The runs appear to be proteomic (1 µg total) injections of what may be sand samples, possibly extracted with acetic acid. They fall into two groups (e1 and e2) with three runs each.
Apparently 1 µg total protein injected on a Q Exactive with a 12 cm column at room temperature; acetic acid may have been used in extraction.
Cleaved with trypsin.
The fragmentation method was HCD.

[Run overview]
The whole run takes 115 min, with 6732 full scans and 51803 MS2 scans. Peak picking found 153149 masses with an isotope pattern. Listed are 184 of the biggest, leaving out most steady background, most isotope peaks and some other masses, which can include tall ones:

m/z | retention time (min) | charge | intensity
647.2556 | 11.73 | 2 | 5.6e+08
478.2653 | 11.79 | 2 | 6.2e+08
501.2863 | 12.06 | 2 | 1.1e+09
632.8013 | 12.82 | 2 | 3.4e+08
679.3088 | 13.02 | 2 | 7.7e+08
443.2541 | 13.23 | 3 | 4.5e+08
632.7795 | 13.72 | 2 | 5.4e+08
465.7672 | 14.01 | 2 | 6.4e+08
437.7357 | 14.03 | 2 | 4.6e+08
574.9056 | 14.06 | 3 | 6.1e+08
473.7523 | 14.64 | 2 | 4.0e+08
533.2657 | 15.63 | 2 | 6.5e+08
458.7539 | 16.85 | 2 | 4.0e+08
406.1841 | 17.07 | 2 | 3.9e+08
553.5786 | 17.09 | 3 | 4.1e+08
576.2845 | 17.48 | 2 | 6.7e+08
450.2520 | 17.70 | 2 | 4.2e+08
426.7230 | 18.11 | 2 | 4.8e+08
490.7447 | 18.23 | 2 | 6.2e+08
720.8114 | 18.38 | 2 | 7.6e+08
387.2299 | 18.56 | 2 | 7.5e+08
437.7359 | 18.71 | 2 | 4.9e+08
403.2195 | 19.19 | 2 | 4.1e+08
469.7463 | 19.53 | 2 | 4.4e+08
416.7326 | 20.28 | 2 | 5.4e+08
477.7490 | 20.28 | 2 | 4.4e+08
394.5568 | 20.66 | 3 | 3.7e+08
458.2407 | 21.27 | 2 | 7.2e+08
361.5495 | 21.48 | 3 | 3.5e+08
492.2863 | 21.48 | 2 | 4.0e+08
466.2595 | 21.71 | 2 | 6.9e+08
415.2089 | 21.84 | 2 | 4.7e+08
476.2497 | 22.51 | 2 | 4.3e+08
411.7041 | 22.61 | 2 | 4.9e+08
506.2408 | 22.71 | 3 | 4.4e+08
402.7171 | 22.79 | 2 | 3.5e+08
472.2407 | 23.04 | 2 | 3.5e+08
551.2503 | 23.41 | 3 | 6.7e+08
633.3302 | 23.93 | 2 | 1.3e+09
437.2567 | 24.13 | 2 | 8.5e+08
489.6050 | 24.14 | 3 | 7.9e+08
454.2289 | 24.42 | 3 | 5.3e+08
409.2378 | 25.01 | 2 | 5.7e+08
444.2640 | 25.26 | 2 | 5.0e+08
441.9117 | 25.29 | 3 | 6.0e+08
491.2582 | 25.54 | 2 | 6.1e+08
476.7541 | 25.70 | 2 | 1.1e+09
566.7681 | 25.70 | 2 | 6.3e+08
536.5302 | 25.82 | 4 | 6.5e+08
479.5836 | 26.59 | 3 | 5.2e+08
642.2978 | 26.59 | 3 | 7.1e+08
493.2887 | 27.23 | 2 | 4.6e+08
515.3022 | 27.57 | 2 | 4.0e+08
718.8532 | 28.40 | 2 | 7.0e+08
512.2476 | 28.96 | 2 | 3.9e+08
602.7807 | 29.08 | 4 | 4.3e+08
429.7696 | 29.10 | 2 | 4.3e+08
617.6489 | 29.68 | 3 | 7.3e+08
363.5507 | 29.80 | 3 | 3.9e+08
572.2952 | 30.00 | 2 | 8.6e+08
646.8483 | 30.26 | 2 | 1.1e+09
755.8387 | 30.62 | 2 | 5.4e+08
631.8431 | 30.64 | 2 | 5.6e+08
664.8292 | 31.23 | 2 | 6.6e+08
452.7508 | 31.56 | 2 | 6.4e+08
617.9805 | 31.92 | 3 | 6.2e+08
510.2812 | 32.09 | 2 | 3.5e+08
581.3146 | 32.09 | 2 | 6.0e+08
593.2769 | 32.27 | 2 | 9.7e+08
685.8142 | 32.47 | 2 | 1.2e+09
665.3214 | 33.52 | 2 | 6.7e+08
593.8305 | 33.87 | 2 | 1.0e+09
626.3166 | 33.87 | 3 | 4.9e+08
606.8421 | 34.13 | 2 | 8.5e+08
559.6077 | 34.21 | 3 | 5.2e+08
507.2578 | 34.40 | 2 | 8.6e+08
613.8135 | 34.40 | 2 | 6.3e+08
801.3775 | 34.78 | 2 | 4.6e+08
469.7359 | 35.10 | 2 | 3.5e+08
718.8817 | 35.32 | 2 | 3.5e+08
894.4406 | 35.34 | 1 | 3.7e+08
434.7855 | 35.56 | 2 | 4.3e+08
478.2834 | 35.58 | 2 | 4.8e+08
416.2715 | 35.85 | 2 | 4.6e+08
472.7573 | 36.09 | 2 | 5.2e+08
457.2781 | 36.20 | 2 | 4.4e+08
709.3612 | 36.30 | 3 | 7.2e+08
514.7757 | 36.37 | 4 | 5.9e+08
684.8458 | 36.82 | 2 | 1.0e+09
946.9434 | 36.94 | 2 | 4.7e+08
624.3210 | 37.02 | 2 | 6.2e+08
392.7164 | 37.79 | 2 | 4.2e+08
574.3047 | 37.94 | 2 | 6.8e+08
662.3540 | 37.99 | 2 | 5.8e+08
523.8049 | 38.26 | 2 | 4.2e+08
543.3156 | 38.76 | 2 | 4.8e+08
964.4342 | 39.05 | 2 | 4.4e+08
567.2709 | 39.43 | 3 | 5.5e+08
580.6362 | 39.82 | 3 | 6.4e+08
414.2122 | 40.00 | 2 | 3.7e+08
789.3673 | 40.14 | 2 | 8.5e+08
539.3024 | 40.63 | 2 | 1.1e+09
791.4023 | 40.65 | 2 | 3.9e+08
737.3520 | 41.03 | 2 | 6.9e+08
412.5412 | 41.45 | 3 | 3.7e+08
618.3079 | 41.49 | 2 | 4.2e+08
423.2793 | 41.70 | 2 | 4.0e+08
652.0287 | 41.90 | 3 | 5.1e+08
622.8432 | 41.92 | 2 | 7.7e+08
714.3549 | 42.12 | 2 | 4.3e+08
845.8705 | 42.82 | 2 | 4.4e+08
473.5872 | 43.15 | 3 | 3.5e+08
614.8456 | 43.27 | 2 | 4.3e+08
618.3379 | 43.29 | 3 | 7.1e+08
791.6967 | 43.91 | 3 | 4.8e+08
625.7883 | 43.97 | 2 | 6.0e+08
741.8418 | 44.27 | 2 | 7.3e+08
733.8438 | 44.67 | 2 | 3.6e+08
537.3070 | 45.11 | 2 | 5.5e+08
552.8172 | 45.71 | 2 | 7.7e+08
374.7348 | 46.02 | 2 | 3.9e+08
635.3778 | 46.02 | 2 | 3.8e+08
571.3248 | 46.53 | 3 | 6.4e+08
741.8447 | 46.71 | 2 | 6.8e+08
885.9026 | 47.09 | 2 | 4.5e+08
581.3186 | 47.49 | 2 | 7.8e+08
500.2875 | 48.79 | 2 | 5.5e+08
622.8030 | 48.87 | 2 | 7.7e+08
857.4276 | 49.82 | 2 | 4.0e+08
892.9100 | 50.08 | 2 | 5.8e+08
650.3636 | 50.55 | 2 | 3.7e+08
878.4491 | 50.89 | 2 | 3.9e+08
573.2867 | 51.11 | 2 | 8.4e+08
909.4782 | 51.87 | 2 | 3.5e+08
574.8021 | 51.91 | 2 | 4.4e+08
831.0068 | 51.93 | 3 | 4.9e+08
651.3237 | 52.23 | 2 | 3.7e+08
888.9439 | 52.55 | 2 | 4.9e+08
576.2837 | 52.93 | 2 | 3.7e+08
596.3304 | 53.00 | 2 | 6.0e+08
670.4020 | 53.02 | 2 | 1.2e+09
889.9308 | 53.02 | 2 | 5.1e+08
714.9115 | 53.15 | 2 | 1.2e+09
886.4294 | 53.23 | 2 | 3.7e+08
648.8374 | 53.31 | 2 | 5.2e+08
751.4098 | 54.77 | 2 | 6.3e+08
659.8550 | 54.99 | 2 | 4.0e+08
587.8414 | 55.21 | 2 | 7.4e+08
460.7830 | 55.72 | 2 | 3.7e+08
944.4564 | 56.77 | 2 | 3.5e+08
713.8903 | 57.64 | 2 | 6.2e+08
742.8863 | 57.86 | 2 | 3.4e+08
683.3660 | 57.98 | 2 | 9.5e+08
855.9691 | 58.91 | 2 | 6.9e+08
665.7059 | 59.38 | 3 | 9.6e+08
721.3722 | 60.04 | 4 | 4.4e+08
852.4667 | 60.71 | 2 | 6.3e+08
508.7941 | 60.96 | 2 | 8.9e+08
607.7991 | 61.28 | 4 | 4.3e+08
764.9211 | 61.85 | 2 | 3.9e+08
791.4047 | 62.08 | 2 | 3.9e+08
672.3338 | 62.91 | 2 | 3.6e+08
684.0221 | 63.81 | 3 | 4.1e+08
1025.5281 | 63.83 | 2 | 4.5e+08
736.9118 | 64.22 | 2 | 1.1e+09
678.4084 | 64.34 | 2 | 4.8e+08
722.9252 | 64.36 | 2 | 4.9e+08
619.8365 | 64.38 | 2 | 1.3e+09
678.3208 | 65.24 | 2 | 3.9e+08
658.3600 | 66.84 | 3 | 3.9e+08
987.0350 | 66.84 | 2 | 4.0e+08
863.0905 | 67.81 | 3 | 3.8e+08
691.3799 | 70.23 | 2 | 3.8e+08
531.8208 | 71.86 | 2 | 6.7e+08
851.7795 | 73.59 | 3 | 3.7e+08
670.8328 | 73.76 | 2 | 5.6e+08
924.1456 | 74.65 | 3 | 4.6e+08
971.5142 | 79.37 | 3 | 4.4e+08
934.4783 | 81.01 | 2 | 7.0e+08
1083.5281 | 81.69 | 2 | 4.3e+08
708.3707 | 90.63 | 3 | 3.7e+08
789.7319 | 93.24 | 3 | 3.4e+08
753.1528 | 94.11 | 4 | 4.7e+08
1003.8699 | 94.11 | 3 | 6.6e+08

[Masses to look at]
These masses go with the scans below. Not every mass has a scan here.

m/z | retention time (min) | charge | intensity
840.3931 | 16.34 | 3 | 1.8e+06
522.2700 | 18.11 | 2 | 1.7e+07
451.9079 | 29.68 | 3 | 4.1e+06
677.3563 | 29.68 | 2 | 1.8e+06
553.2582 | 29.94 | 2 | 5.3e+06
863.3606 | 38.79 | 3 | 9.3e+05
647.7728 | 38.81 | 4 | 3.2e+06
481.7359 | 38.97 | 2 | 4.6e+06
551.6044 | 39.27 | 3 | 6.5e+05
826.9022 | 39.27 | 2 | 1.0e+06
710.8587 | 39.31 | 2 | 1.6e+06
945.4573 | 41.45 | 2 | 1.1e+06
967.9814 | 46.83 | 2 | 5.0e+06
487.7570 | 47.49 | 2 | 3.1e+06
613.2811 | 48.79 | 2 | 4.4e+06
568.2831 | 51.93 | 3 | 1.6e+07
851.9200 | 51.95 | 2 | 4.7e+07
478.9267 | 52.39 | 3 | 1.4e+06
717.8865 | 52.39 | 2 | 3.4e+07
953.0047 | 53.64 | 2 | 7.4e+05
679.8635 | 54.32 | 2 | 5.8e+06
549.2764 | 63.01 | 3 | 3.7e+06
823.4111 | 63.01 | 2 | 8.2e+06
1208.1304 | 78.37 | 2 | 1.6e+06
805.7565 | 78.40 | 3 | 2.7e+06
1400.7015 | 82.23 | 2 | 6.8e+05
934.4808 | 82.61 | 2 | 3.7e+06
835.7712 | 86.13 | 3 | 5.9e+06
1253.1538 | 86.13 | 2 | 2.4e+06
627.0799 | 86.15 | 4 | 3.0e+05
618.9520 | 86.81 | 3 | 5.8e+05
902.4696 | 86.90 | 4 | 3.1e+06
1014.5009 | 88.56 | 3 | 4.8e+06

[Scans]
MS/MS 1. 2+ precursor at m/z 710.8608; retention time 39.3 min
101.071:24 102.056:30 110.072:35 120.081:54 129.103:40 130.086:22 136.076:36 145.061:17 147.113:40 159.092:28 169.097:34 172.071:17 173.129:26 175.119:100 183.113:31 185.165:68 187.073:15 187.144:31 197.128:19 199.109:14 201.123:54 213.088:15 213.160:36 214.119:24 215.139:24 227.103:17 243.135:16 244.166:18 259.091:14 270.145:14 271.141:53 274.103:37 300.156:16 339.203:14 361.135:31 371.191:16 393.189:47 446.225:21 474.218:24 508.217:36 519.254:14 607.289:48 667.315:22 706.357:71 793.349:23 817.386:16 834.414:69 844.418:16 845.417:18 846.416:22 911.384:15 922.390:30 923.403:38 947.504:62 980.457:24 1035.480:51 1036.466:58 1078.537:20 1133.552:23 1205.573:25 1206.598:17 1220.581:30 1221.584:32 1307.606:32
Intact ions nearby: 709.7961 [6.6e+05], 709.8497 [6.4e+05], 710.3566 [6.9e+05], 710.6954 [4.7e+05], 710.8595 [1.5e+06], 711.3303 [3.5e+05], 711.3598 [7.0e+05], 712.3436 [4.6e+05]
Marked peaks:
101.071	imm Q
102.056	imm E
173.129	a2
175.119	y1
183.113	b2-H2O
201.123	b2
270.145	b3-H2O
274.103	internal SGE
300.156	internal GEI
361.135	internal SSGE
371.191	internal EIQ
393.189	y3
446.225	a5
474.218	b5
508.217	y4
607.289	y5
706.357	y6
817.386	y7-NH3
834.414	y7
947.504	y8
1133.552	y10
1220.581	y11
1221.584	y11 M+1
1307.606	y12
Candidates, best first:
1. ISSGEIQVVDMSR [0.99]

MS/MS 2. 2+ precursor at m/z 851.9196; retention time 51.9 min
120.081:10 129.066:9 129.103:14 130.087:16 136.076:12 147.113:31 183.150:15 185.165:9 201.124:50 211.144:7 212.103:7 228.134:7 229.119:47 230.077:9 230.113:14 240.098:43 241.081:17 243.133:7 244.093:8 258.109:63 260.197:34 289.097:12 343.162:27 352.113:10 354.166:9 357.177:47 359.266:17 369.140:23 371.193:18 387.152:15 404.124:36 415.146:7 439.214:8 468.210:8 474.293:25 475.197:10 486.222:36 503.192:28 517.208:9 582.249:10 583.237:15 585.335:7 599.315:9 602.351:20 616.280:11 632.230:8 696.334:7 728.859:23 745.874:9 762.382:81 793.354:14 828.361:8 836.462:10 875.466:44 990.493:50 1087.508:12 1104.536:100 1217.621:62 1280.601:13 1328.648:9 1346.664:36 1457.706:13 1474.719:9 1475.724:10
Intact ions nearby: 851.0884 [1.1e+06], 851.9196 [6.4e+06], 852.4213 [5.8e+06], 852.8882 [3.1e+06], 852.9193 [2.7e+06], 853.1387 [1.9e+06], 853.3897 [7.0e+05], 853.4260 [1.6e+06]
Marked peaks:
129.103	y1-H2O
130.087	y1-NH3
147.113	y1
201.124	a2
228.134	internal LN
229.119	b2
230.077	internal ND
230.113	internal EQ-CO
240.098	internal EQ-H2O
243.133	internal EL
244.093	internal QD
258.109	internal EQ
260.197	y2
289.097	internal C(cam)Q
343.162	internal LND
357.177	b3
359.266	y3
369.140	internal EQE-H2O
371.193	internal QEL
387.152	internal EQE
404.124	internal C(cam)QD
468.210	b4-H2O
474.293	y4
486.222	b4
503.192	internal NDIC(cam)
517.208	internal DIC(cam)Q
602.351	y5
728.859	y12-H2O(2+)
762.382	y6
875.466	y7
990.493	y8
1087.508	y9-NH3
1104.536	y9
1217.621	y10
1328.648	y11-H2O
1346.664	y11
1457.706	y12-NH3
1474.719	y12
1475.724	y12 M+1
Candidates, best first:
1. VEQELNDIC(cam)QDVLK [0.99]

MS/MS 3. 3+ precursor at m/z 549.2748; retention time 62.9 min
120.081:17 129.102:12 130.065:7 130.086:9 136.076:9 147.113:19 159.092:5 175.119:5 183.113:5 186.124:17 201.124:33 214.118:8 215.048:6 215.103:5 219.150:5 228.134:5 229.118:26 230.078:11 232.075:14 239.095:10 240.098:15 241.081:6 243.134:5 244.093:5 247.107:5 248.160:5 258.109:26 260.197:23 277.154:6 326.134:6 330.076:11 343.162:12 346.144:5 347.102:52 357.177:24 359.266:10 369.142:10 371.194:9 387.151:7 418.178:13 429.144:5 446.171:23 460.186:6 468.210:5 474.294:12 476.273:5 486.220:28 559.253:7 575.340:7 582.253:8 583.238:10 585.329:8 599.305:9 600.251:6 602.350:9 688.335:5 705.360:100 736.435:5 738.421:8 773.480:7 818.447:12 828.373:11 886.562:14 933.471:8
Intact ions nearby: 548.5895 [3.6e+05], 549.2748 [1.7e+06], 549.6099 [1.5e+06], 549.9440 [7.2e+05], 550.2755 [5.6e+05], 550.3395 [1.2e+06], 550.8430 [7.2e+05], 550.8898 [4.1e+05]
Relative to scan 2, this peptide measures about 57.02 Da lighter. Shared peaks include scan 2's b2, b3, b4, y1, y2, y3, y4 and y5. Moved by the same mass: that scan's y6 to 705.360, y7 to 818.447, y8 to 933.471.
Marked peaks:
129.102	y1-H2O
130.086	y1-NH3
147.113	y1
201.124	a2
215.103	internal DV
228.134	internal LN
229.118	b2
230.078	internal ND
232.075	internal CQ
240.098	internal EQ-H2O
243.134	internal EL
244.093	internal QD
258.109	internal EQ
260.197	y2
343.162	internal LND
347.102	internal CQD
357.177	b3
359.266	y3
369.142	internal EQE-H2O
371.194	internal QEL
387.151	internal EQE
446.171	internal NDIC
460.186	internal DICQ
468.210	b4-H2O
474.294	y4
486.220	b4
585.329	y5-NH3
599.305	b5
602.350	y5
688.335	y6-NH3
705.360	y6
818.447	y7
828.373	b7
933.471	y8
Candidates, best first:
1. VEQELNDICQDVLK [0.99]

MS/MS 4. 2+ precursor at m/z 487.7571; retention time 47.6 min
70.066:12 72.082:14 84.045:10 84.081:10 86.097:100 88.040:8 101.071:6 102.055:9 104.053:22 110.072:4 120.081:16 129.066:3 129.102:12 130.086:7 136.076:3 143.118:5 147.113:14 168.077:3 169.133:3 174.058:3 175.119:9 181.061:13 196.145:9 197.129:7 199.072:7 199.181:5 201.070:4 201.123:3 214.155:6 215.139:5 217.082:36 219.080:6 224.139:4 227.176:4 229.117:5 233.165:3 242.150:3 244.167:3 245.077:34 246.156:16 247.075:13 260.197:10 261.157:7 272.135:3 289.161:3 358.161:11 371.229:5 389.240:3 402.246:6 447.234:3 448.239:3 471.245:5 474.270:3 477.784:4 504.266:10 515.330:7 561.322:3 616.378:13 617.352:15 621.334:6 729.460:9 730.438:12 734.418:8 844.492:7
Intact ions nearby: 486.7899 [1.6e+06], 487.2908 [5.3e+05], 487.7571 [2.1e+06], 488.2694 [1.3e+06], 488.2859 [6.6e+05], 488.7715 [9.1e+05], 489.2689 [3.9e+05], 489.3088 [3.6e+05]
Marked peaks:
84.045	imm E-H2O
84.081	imm K-NH3
86.097	imm L/I
88.040	a1
102.055	imm E
129.102	y1-H2O
130.086	y1-NH3
147.113	y1
199.181	internal LL-CO
201.123	internal LD-CO
217.082	a2
227.176	internal LL
229.117	internal LD
245.077	b2
260.197	y2
358.161	b3
371.229	y3-H2O
389.240	y3
471.245	b4
504.266	y4
617.352	y5
730.438	y6
Candidates, best first:
1. DELLDELK [0.99]

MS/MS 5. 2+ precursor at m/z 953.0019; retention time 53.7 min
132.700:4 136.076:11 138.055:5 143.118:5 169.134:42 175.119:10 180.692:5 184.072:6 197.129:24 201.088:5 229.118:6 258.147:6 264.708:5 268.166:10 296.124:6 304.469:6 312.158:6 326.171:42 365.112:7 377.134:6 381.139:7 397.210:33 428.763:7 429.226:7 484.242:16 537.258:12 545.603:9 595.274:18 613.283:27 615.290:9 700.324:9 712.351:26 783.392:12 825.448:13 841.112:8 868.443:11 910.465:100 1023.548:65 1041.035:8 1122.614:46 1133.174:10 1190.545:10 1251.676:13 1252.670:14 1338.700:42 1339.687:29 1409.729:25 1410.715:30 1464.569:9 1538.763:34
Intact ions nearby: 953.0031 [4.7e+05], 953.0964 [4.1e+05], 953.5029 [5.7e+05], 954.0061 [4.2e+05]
Marked peaks:
136.076	imm Y
143.118	a2
169.134	internal VP-CO
175.119	y1
197.129	internal VP
201.088	internal EA
229.118	internal VE
268.166	b3
326.171	internal PVE
397.210	internal PVEA
484.242	internal PVEAS
537.258	y5
613.283	internal PVEASE
700.324	y6
783.392	b8
910.465	y8
1023.548	y9
1122.614	y10
1251.676	y11
1252.670	y11 M+1
1338.700	y12
1409.729	y13
1538.763	y14
Candidates, best first:
1. AVPVEASEVLPIYSTSSR [0.99]

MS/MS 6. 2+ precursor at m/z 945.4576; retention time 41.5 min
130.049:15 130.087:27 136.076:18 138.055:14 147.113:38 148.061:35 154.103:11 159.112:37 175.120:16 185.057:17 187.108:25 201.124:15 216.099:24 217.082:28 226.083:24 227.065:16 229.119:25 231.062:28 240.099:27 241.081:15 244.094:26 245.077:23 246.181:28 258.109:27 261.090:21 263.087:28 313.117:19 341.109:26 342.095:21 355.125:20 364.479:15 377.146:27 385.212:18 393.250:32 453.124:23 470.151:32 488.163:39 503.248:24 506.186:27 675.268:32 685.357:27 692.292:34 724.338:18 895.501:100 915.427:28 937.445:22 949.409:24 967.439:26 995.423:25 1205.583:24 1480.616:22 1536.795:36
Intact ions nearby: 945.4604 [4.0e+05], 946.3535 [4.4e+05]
Marked peaks:
130.087	y1-NH3
136.076	imm Y
147.113	y1
201.124	a2
229.119	b2
246.181	y2
393.250	y3
503.248	internal PIYE
685.357	y5
895.501	y7
995.423	b9
Candidates, best first:
1. LDTNGDNQHPIYEFVK [0.90]

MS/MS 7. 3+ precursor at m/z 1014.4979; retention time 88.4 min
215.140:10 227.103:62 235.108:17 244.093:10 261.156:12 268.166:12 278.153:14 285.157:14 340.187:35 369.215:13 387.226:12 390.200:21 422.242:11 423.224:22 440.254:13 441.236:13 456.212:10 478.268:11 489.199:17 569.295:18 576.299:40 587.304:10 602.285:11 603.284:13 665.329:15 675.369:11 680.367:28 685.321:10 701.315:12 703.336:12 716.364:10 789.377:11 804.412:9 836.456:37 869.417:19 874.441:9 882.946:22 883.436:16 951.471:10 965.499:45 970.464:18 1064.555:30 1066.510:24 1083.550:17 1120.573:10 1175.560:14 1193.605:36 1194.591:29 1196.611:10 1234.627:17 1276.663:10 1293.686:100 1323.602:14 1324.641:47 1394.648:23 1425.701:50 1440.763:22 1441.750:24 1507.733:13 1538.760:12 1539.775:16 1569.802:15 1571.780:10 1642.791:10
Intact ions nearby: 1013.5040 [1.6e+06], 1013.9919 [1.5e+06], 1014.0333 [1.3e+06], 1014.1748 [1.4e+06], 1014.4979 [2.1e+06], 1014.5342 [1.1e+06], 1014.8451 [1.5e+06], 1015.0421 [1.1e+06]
Marked peaks:
261.156	y2
285.157	b3
390.200	y3
576.299	y5
675.369	y6
804.412	y7
951.471	y8
1066.510	y9
1120.573	b10
1234.627	b11
1323.602	y11
1394.648	y12
1507.733	y13
Candidates, best first:
1. GNILNQHTLENWLLAEQDFEVSVENK picked at isotope +1 [0.55]
2. GNILNQHTLEN(deam)WLLAEQDFEVSVENK [0.20]

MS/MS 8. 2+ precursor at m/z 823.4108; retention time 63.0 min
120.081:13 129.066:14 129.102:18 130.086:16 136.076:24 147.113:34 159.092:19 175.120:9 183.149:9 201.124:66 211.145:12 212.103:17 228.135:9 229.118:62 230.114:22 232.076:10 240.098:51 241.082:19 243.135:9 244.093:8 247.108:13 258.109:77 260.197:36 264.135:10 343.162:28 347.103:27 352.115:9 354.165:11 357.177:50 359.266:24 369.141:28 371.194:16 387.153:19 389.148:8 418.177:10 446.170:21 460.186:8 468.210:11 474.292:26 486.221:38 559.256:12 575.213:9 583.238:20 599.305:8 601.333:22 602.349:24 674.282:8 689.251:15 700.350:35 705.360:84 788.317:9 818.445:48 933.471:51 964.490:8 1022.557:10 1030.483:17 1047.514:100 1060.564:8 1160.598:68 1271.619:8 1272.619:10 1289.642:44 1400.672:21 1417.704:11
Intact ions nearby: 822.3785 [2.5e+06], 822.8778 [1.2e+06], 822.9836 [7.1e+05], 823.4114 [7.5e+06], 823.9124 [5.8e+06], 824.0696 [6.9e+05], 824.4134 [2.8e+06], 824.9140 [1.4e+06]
Same neutral mass as scan 3, in a different charge state and at about the same time. Shared peaks include scan 3's y1, y2, y3, y4, y5, y6, y7 and y8.
Marked peaks:
129.102	y1-H2O
130.086	y1-NH3
147.113	y1
201.124	a2
228.135	internal LN
229.118	b2
230.114	internal EQ-CO
232.076	internal CQ
240.098	internal EQ-H2O
243.135	internal EL
244.093	internal QD
258.109	internal EQ
260.197	y2
343.162	internal LND
347.103	internal CQD
357.177	b3
359.266	y3
369.141	internal EQE-H2O
371.194	internal QEL
387.153	internal EQE
446.170	internal NDIC
460.186	internal DICQ
468.210	b4-H2O
474.292	y4
486.221	b4
599.305	b5
602.349	y5
700.350	y12-H2O(2+)
705.360	y6
818.445	y7
933.471	y8
1030.483	y9-NH3
1047.514	y9
1160.598	y10
1272.619	y11-NH3
1289.642	y11
1400.672	y12-NH3
1417.704	y12
Candidates, best first:
1. VEQELNDICQDVLK [0.99]

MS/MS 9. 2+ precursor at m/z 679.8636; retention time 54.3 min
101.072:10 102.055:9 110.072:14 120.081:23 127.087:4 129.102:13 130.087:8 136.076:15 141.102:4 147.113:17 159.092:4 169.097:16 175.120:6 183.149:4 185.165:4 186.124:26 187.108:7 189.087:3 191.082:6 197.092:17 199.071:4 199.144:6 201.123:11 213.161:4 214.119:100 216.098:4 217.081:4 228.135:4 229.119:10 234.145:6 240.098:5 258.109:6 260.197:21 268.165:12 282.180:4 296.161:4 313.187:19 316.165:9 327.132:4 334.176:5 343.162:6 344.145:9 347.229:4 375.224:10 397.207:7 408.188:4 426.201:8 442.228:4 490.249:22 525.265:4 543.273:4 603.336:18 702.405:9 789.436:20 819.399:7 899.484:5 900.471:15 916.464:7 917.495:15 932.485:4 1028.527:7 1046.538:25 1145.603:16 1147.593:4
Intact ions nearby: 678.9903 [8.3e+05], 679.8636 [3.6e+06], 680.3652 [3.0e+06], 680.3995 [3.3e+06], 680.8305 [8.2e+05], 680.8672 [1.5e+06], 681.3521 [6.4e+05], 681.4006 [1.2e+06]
Marked peaks:
101.072	imm Q
102.055	imm E
129.102	y1-H2O
130.087	y1-NH3
147.113	y1
169.097	internal SV-H2O
185.165	internal VI-CO
186.124	a2
187.108	internal SV
197.092	b2-NH3
201.123	internal VE-CO
213.161	internal VI
214.119	b2
216.098	internal QS
229.119	internal VE
240.098	internal EQ-H2O
258.109	internal EQ
260.197	y2
296.161	b3-NH3
313.187	b3
343.162	internal NVE
344.145	internal IDD
375.224	y3
442.228	b4
490.249	y4
603.336	y5
702.405	y6
789.436	y7
899.484	y8-H2O
900.471	y8-NH3
917.495	y8
1028.527	y9-H2O
1046.538	y9
1145.603	y10
Candidates, best first:
1. VNVEQSVIDDLK [0.99]

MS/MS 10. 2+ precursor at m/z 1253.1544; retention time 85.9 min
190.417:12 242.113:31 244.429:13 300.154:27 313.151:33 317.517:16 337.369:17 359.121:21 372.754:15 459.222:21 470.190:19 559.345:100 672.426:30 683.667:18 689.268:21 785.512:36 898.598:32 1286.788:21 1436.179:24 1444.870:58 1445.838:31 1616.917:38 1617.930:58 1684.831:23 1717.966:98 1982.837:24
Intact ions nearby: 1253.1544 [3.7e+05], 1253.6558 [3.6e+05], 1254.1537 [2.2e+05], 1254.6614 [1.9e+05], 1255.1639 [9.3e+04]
Marked peaks:
242.113	b3-H2O
300.154	internal IGE
313.151	b4-H2O
359.121	internal QDD
459.222	b5
559.345	y5
672.426	y6
689.268	b7
785.512	y7
898.598	y8
1286.788	y12
1444.870	y14
1616.917	y16
1617.930	y16 M+1
1717.966	y17
Candidates, best first:
1. ASTAQDDVTGDGTTSTVLLIGELLK [0.90]

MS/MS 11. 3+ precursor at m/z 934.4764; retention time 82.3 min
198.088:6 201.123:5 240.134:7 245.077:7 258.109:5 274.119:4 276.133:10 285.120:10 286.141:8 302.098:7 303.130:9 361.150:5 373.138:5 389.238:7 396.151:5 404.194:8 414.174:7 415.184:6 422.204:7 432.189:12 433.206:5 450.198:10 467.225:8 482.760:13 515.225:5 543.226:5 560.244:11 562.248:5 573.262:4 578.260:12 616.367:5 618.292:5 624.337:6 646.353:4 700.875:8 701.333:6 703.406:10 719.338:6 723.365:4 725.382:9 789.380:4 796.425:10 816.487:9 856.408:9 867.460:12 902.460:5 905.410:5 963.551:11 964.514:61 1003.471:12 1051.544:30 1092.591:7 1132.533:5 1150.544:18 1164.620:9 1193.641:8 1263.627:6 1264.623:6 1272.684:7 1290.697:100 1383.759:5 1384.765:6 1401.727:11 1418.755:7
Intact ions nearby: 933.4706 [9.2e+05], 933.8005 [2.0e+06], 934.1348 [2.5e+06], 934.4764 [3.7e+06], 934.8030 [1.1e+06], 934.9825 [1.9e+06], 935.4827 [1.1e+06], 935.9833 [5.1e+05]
Marked peaks:
240.134	internal PAA
286.141	internal GID
302.098	internal GDE
373.138	internal GDEA
415.184	internal IGDE
450.198	internal ATNY
482.760	y9(2+)
618.292	internal PAATNY
624.337	y5
723.365	b8-H2O
725.382	y6
796.425	y7
856.408	b9
867.460	y8
964.514	y9
1003.471	b10
1051.544	y10
1132.533	b11-H2O
1150.544	b11
1164.620	y11
1263.627	b12
1264.623	b12 M+1
Candidates, best first:
1. VGAGIDDLDFFIGDEALSPAATNYTVK picked at isotope +2 [0.90]

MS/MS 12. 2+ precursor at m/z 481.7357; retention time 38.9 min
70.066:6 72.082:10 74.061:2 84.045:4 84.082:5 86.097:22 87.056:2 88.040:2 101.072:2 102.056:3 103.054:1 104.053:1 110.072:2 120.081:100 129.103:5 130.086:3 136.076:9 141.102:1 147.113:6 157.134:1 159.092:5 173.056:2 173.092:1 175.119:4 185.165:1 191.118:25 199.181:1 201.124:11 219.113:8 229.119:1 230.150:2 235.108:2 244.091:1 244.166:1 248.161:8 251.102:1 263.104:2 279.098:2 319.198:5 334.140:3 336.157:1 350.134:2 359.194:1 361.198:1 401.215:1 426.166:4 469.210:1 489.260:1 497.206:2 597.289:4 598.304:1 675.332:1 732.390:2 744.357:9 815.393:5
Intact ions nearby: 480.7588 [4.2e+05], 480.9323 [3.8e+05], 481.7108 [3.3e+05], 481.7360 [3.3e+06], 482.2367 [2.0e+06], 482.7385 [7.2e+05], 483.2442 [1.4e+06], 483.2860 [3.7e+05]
Marked peaks:
74.061	imm T
84.082	imm K-NH3
88.040	imm D
120.081	imm F
129.103	y1-H2O
130.086	y1-NH3
136.076	imm Y
147.113	y1
173.092	internal AT
191.118	a2
219.113	b2
230.150	y2-H2O
235.108	internal YA
248.161	y2
251.102	internal DY-CO
263.104	internal FD
279.098	internal DY
319.198	y3
334.140	internal AFD
336.157	internal YAT
350.134	internal DYA
426.166	internal FDY
497.206	internal AFDY
597.289	y5
744.357	y6
815.393	y7
Candidates, best first:
1. FAFDYATK [0.99]

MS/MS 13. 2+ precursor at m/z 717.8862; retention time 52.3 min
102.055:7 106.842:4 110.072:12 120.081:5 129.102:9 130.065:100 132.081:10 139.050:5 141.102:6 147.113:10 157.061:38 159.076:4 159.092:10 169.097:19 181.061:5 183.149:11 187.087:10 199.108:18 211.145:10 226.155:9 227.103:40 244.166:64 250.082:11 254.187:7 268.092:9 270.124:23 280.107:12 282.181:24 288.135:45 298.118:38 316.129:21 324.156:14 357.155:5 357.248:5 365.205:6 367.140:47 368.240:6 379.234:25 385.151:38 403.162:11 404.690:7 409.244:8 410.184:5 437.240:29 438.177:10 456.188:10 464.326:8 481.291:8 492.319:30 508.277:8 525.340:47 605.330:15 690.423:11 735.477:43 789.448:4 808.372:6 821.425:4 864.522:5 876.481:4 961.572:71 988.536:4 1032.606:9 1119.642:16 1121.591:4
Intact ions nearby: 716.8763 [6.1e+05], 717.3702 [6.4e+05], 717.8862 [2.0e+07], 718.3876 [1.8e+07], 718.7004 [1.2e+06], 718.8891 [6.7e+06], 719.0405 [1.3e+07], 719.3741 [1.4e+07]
Marked peaks:
102.055	a1
129.102	y1-H2O
141.102	internal AP-CO
147.113	y1
159.076	internal SA
159.092	imm W
169.097	internal AP
183.149	internal PL-CO
199.108	internal PE-CO
211.145	internal PL
226.155	y2-H2O
227.103	internal PE
244.166	y2
282.181	internal LPA
288.135	a2
298.118	b2-H2O
316.129	b2
324.156	internal PEP
357.248	y3
368.240	y7(2+)
379.234	internal PLPA
385.151	b3-H2O
403.162	b3
437.240	internal PEPL
456.188	b4-H2O
481.291	y9(2+)
492.319	internal PLPAI
525.340	y5
605.330	internal PEPLPA
735.477	y7
864.522	y8
961.572	y9
1032.606	y10
1119.642	y11
Candidates, best first:
1. EWSAPEPLPAIPK [0.99]

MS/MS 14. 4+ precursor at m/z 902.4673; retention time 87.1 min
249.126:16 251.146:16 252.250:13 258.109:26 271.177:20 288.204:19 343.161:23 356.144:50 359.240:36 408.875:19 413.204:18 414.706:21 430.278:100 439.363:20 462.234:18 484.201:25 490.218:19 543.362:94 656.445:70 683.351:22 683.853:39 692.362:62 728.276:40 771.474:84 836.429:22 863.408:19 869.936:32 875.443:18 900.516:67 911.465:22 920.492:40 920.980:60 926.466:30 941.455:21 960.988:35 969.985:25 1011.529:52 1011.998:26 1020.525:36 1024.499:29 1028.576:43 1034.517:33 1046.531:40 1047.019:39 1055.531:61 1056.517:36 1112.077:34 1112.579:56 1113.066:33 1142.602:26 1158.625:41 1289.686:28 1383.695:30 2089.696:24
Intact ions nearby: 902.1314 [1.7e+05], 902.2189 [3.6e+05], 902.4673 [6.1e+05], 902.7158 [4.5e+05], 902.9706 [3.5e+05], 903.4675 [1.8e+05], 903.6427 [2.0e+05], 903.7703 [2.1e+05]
Marked peaks:
258.109	internal EQ
271.177	y2-NH3
288.204	y2
343.161	b3
356.144	internal PEE
359.240	y3
430.278	y4
484.201	internal PEEQ
543.362	y5
656.445	y6
683.351	y12-H2O(2+)
683.853	y12-NH3(2+)
692.362	y12(2+)
728.276	internal PEEQED
771.474	y7
900.516	y8
1028.576	y9
1046.531	b18-H2O(2+)
1047.019	b18-NH3(2+)
1055.531	b18(2+)
1112.077	b19(2+)
1112.579	b19(2+) M+1
Candidates, best first:
1. IDNFWQTAFLNHHLLSTAIPEEQEDLLAALR picked at isotope +1 [0.70]
2. IDNFWQTAFLN(deam)HHLLSTAIPEEQEDLLAALR [0.15]

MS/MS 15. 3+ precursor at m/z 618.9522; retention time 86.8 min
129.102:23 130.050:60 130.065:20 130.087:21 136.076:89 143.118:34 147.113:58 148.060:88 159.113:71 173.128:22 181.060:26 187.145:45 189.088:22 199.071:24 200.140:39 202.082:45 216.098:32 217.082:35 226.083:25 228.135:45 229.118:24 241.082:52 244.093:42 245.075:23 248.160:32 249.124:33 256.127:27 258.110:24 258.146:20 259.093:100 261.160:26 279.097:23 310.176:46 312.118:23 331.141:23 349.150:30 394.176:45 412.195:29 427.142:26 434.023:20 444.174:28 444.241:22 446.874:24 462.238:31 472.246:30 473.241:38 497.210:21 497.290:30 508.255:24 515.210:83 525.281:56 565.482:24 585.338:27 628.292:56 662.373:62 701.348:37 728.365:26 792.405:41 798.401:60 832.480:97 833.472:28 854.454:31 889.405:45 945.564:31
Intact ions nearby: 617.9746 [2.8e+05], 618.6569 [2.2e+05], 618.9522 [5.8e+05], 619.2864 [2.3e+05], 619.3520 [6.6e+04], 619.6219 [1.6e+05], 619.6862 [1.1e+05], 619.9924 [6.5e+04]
Marked peaks:
130.050	y1-H2O
148.060	y1
216.098	a2
226.083	b2-H2O
244.093	b2
259.093	y2-H2O
331.141	internal FSN-H2O
349.150	internal FSN
427.142	b4-NH3
444.174	b4
462.238	internal IFSN
515.210	b5
628.292	b6
889.405	b8
Candidates, best first:
1. NEEAAINFIFSNLDEE [0.90]
Probable second peptide in the scan: ATTDPLAGALLGLSDVITK [z=3] - y1 147.113, y2 248.160, y6 662.373, b9 798.401, y8 832.480, y9 945.564

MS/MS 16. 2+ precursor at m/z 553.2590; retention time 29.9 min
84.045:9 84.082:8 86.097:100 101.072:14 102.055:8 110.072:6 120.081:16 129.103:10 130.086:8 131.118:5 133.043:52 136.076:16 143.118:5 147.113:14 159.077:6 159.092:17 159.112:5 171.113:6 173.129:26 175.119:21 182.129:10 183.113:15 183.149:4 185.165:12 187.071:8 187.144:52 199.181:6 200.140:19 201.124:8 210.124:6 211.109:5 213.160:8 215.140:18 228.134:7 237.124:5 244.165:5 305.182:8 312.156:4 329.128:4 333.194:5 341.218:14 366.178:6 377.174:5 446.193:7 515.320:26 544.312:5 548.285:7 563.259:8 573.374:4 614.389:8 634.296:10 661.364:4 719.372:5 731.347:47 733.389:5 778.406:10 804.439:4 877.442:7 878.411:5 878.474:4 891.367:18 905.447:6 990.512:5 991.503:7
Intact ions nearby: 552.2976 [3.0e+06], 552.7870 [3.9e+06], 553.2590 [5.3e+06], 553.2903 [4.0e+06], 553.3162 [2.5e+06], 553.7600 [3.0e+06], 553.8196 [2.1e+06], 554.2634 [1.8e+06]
Marked peaks:
86.097	imm L/I
133.043	imm C(cam)
159.092	imm W
175.119	y1
187.144	a2
215.140	b2
329.128	internal C(cam)PA
366.178	y6(2+)
377.174	y3
446.193	y7(2+)
563.259	y4
634.296	y5
731.347	y6
Candidates, best first:
1. TLC(cam)PAWSDR [0.99]

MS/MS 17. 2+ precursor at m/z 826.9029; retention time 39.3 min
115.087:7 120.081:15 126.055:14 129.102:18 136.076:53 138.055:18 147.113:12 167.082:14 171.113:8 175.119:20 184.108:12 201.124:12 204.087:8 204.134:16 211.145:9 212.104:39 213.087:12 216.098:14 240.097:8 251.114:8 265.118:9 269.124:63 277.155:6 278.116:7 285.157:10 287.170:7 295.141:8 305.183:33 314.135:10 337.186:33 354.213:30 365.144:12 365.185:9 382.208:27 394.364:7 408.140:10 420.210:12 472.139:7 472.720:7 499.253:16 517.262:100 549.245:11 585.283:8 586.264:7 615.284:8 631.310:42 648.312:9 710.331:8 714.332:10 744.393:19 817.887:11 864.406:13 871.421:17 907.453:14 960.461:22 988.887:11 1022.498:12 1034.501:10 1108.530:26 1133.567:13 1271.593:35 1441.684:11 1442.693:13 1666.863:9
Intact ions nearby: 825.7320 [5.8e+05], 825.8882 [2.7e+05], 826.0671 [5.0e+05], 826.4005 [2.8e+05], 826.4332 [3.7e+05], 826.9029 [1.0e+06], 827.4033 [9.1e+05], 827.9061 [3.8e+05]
Marked peaks:
129.102	y1-H2O
136.076	imm Y
147.113	y1
171.113	internal GL
184.108	a2
204.134	y2
212.104	b2
213.087	internal PD
251.114	b3-H2O
269.124	b3
277.155	internal LY
278.116	internal NY
285.157	internal NGL
287.170	y3-H2O
305.183	y3
314.135	internal PDT
354.213	a4
365.144	internal YSN
365.185	b4-NH3
382.208	b4
420.210	y4
499.253	y5-H2O
517.262	y5
615.284	b6-NH3
631.310	y6
744.393	y7
817.887	precursor-H2O(2+)
907.453	y8
1022.498	b9
1108.530	y10
1271.593	y11
1441.684	y13
1442.693	y13 M+1
Candidates, best first:
1. PNGLYSNYINPDTGK [0.99]

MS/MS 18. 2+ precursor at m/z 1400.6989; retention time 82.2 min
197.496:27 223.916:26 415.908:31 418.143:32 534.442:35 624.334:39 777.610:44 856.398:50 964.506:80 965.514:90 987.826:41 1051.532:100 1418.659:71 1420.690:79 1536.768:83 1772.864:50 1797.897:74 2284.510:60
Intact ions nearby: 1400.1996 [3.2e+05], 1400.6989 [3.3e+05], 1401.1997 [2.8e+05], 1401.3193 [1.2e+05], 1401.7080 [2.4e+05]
Marked peaks:
624.334	y5
856.398	b9
964.506	y9
965.514	y9 M+1
1051.532	y10
1536.768	y15
Candidates, best first:
1. VGAGIDDLDFFIGDEALSPAATNYTVK picked at isotope +1 [0.60]

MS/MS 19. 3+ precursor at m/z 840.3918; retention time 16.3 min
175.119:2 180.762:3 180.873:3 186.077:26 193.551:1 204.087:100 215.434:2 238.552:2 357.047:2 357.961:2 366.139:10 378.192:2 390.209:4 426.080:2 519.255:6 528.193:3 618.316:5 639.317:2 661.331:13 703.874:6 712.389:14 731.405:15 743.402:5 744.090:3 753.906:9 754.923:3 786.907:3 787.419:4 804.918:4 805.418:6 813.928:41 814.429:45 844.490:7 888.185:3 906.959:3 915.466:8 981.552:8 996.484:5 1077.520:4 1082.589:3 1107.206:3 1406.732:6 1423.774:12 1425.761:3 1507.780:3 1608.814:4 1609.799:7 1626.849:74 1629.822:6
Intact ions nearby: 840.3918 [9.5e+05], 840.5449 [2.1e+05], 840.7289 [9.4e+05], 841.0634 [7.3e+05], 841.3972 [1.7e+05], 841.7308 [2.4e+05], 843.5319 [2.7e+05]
Marked peaks:
175.119	y1
186.077	oxonium HexNAc-H2O
204.087	oxonium HexNAc
366.139	oxonium HexHexNAc
390.209	y3
519.255	y4
528.193	oxonium Hex2HexNAc
618.316	y5
712.389	Y0(2+)
731.405	y6
813.928	Y1(2+)
814.429	Y1(2+) M+1
844.490	y7
915.466	Y2(2+)
981.552	y8
996.484	Y3(2+)
1077.520	Y4(2+)
1082.589	y9
1423.774	Y0
1626.849	Y1
Candidates, best first:
1. IN(HexNAc3Hex3)NTHIIVEQSR [0.90]

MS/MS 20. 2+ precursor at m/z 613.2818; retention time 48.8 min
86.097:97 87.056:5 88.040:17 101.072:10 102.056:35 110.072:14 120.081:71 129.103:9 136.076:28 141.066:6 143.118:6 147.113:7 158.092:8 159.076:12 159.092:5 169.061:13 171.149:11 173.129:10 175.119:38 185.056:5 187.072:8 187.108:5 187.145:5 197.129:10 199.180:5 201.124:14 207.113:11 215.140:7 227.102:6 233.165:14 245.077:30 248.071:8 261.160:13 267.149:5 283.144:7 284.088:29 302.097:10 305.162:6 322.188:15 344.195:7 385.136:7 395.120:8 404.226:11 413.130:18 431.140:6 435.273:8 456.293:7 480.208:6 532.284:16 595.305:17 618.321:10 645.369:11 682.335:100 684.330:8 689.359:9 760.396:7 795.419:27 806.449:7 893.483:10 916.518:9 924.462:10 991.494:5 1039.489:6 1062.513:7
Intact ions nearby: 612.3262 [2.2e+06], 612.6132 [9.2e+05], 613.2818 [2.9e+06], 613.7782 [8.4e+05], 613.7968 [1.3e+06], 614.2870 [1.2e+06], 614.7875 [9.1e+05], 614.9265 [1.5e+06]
Marked peaks:
86.097	imm L/I
88.040	imm D
102.056	a1
120.081	imm F
158.092	y1-NH3
159.076	a2
169.061	b2-H2O
173.129	internal IS-CO
175.119	y1
187.072	b2
201.124	internal IS
233.165	internal IF-CO
245.077	internal DE
248.071	internal SC(cam)
261.160	internal IF
284.088	b3-H2O
302.097	b3
305.162	y2-NH3
322.188	y2
413.130	b4-H2O
431.140	b4
435.273	y3
595.305	y4
682.335	y5
795.419	y6
924.462	y7
1039.489	y8
Candidates, best first:
1. EGDEISC(cam)IFR [0.99]

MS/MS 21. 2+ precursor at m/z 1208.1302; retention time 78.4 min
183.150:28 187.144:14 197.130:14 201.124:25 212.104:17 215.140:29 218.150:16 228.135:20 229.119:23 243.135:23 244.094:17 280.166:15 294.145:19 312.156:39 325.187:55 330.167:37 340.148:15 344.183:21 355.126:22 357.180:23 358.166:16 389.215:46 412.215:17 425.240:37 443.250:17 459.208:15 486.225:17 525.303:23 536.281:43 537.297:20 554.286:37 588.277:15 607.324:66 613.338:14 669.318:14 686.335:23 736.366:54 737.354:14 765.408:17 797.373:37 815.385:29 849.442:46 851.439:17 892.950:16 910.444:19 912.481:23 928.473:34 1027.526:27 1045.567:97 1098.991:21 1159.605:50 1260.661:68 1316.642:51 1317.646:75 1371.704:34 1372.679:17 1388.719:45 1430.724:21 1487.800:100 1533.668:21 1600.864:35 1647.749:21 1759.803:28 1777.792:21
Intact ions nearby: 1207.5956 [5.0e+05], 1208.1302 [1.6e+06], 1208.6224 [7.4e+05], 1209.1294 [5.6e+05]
Marked peaks:
187.144	internal TL-CO
197.130	internal PV
201.124	a2
212.104	internal NP
215.140	internal TL
218.150	y2
228.135	internal VQ
229.119	b2
243.135	internal LE
244.094	internal DQ
312.156	b3-H2O
330.167	b3
344.183	internal TLE
357.180	internal DQI
389.215	y4
425.240	b4-H2O
443.250	b4
459.208	internal TLED
536.281	y5
554.286	b5-H2O
607.324	y6
669.318	b6-H2O
736.366	y7
797.373	b7-H2O
815.385	b7
849.442	y8
910.444	b8-H2O
928.473	b8
1027.526	b9
1045.567	y10
1159.605	y11
1260.661	y12
1371.704	y13-NH3
1388.719	y13
1487.800	y14
1600.864	y15
Candidates, best first:
1. EVTLEDQIVQTNPVLEAFGNAK [0.99]

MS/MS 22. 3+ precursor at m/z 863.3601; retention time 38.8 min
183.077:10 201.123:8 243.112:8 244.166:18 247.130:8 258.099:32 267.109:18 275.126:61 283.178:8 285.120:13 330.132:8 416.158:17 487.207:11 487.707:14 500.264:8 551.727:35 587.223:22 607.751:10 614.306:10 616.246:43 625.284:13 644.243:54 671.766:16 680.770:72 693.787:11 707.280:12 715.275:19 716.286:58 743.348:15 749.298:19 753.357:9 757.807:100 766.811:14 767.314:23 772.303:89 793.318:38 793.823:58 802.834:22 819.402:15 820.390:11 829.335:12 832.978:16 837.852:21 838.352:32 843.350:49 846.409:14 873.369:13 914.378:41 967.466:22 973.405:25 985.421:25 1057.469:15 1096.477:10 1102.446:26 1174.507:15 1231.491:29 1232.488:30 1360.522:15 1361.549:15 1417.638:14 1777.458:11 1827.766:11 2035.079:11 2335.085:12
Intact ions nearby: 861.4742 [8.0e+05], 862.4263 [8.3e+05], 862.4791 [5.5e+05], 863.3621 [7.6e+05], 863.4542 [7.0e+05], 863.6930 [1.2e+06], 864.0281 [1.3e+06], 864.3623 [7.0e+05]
Marked peaks:
243.112	internal GAGG
247.130	a2
267.109	y2-H2O
275.126	b2
285.120	y2
330.132	internal EEA
416.158	y3
487.207	b8(2+)
551.727	b9(2+)
587.223	y5
614.306	b5
616.246	b10(2+)
644.243	y6
671.766	b11-H2O(2+)
680.770	b11(2+)
707.280	b12-H2O(2+)
715.275	y7
716.286	b12(2+)
743.348	b6
757.807	b13-H2O(2+)
766.811	b13(2+)
767.314	b13(2+) M+1
772.303	y8
793.318	b14-H2O(2+)
793.823	b14-H2O(2+) M+1
837.852	b15(2+)
838.352	b15(2+) M+1
843.350	y9
873.369	b16(2+)
914.378	y10
973.405	b8
985.421	y11
1102.446	b9
1231.491	b10
1232.488	b10 M+1
1360.522	b11
Candidates, best first:
1. HHPELEDDEEEATAAAAGAGGNMEH [0.99]

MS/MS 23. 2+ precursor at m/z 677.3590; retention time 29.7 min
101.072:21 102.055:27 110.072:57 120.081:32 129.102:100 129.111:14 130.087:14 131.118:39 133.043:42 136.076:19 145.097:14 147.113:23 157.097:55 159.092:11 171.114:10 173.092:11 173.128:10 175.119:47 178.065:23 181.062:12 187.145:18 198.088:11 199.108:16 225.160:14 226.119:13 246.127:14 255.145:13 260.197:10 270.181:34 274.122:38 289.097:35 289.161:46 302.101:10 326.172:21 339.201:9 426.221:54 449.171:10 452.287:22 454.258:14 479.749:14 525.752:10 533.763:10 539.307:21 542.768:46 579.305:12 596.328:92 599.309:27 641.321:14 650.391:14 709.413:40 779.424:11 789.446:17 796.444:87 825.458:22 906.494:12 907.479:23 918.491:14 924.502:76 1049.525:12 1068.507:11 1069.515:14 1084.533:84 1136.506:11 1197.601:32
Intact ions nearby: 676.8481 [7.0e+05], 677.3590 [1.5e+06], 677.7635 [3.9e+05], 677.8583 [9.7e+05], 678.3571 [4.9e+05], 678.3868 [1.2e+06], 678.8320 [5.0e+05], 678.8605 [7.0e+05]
Marked peaks:
101.072	imm Q
110.072	imm H
129.102	a2
133.043	imm C(cam)
157.097	b2
171.114	internal LG
175.119	y1
246.127	internal LC(cam)-CO
270.181	b3
274.122	internal LC(cam)
289.097	internal C(cam)Q
289.161	y2
426.221	y3
533.763	y9-H2O(2+)
539.307	y4
542.768	y9(2+)
579.305	y5-NH3
596.328	y5
599.309	y10(2+)
709.413	y6
779.424	y7-NH3
796.444	y7
906.494	y8-H2O
907.479	y8-NH3
924.502	y8
1084.533	y9
1197.601	y10
Candidates, best first:
1. GVLC(cam)QSLGLHNR [0.99]

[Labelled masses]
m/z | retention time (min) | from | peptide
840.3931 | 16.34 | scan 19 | IN(HexNAc3Hex3)NTHIIVEQSR
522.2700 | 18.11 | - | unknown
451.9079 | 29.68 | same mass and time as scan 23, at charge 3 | GVLC(cam)QSLGLHNR
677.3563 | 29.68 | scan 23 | GVLC(cam)QSLGLHNR
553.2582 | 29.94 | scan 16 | TLC(cam)PAWSDR
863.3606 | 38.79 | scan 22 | HHPELEDDEEEATAAAAGAGGNMEH
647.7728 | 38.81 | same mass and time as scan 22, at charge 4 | HHPELEDDEEEATAAAAGAGGNMEH
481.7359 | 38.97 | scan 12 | FAFDYATK
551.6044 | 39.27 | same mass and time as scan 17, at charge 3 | PNGLYSNYINPDTGK
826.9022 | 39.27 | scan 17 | PNGLYSNYINPDTGK
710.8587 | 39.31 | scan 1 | ISSGEIQVVDMSR
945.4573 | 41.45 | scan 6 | LDTNGDNQHPIYEFVK
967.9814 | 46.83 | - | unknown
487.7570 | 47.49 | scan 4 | DELLDELK
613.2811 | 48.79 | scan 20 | EGDEISC(cam)IFR
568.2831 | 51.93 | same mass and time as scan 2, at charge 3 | VEQELNDIC(cam)QDVLK
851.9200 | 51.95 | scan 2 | VEQELNDIC(cam)QDVLK
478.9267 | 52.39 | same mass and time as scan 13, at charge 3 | EWSAPEPLPAIPK
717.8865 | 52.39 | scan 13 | EWSAPEPLPAIPK
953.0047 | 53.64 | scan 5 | AVPVEASEVLPIYSTSSR
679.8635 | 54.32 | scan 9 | VNVEQSVIDDLK
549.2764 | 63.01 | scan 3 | VEQELNDICQDVLK
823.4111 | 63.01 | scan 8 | VEQELNDICQDVLK
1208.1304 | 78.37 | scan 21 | EVTLEDQIVQTNPVLEAFGNAK
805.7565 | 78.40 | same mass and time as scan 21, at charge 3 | EVTLEDQIVQTNPVLEAFGNAK
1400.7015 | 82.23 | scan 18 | VGAGIDDLDFFIGDEALSPAATNYTVK picked at isotope +1 (uncertain)
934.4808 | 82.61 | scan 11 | VGAGIDDLDFFIGDEALSPAATNYTVK picked at isotope +2
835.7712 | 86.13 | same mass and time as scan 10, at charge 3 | ASTAQDDVTGDGTTSTVLLIGELLK
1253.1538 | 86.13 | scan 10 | ASTAQDDVTGDGTTSTVLLIGELLK
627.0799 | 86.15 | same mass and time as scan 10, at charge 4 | ASTAQDDVTGDGTTSTVLLIGELLK
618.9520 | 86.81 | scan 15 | NEEAAINFIFSNLDEE
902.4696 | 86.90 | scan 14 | IDNFWQTAFLNHHLLSTAIPEEQEDLLAALR picked at isotope +1 (uncertain)
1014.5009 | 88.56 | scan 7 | GNILNQHTLENWLLAEQDFEVSVENK picked at isotope +1 (uncertain)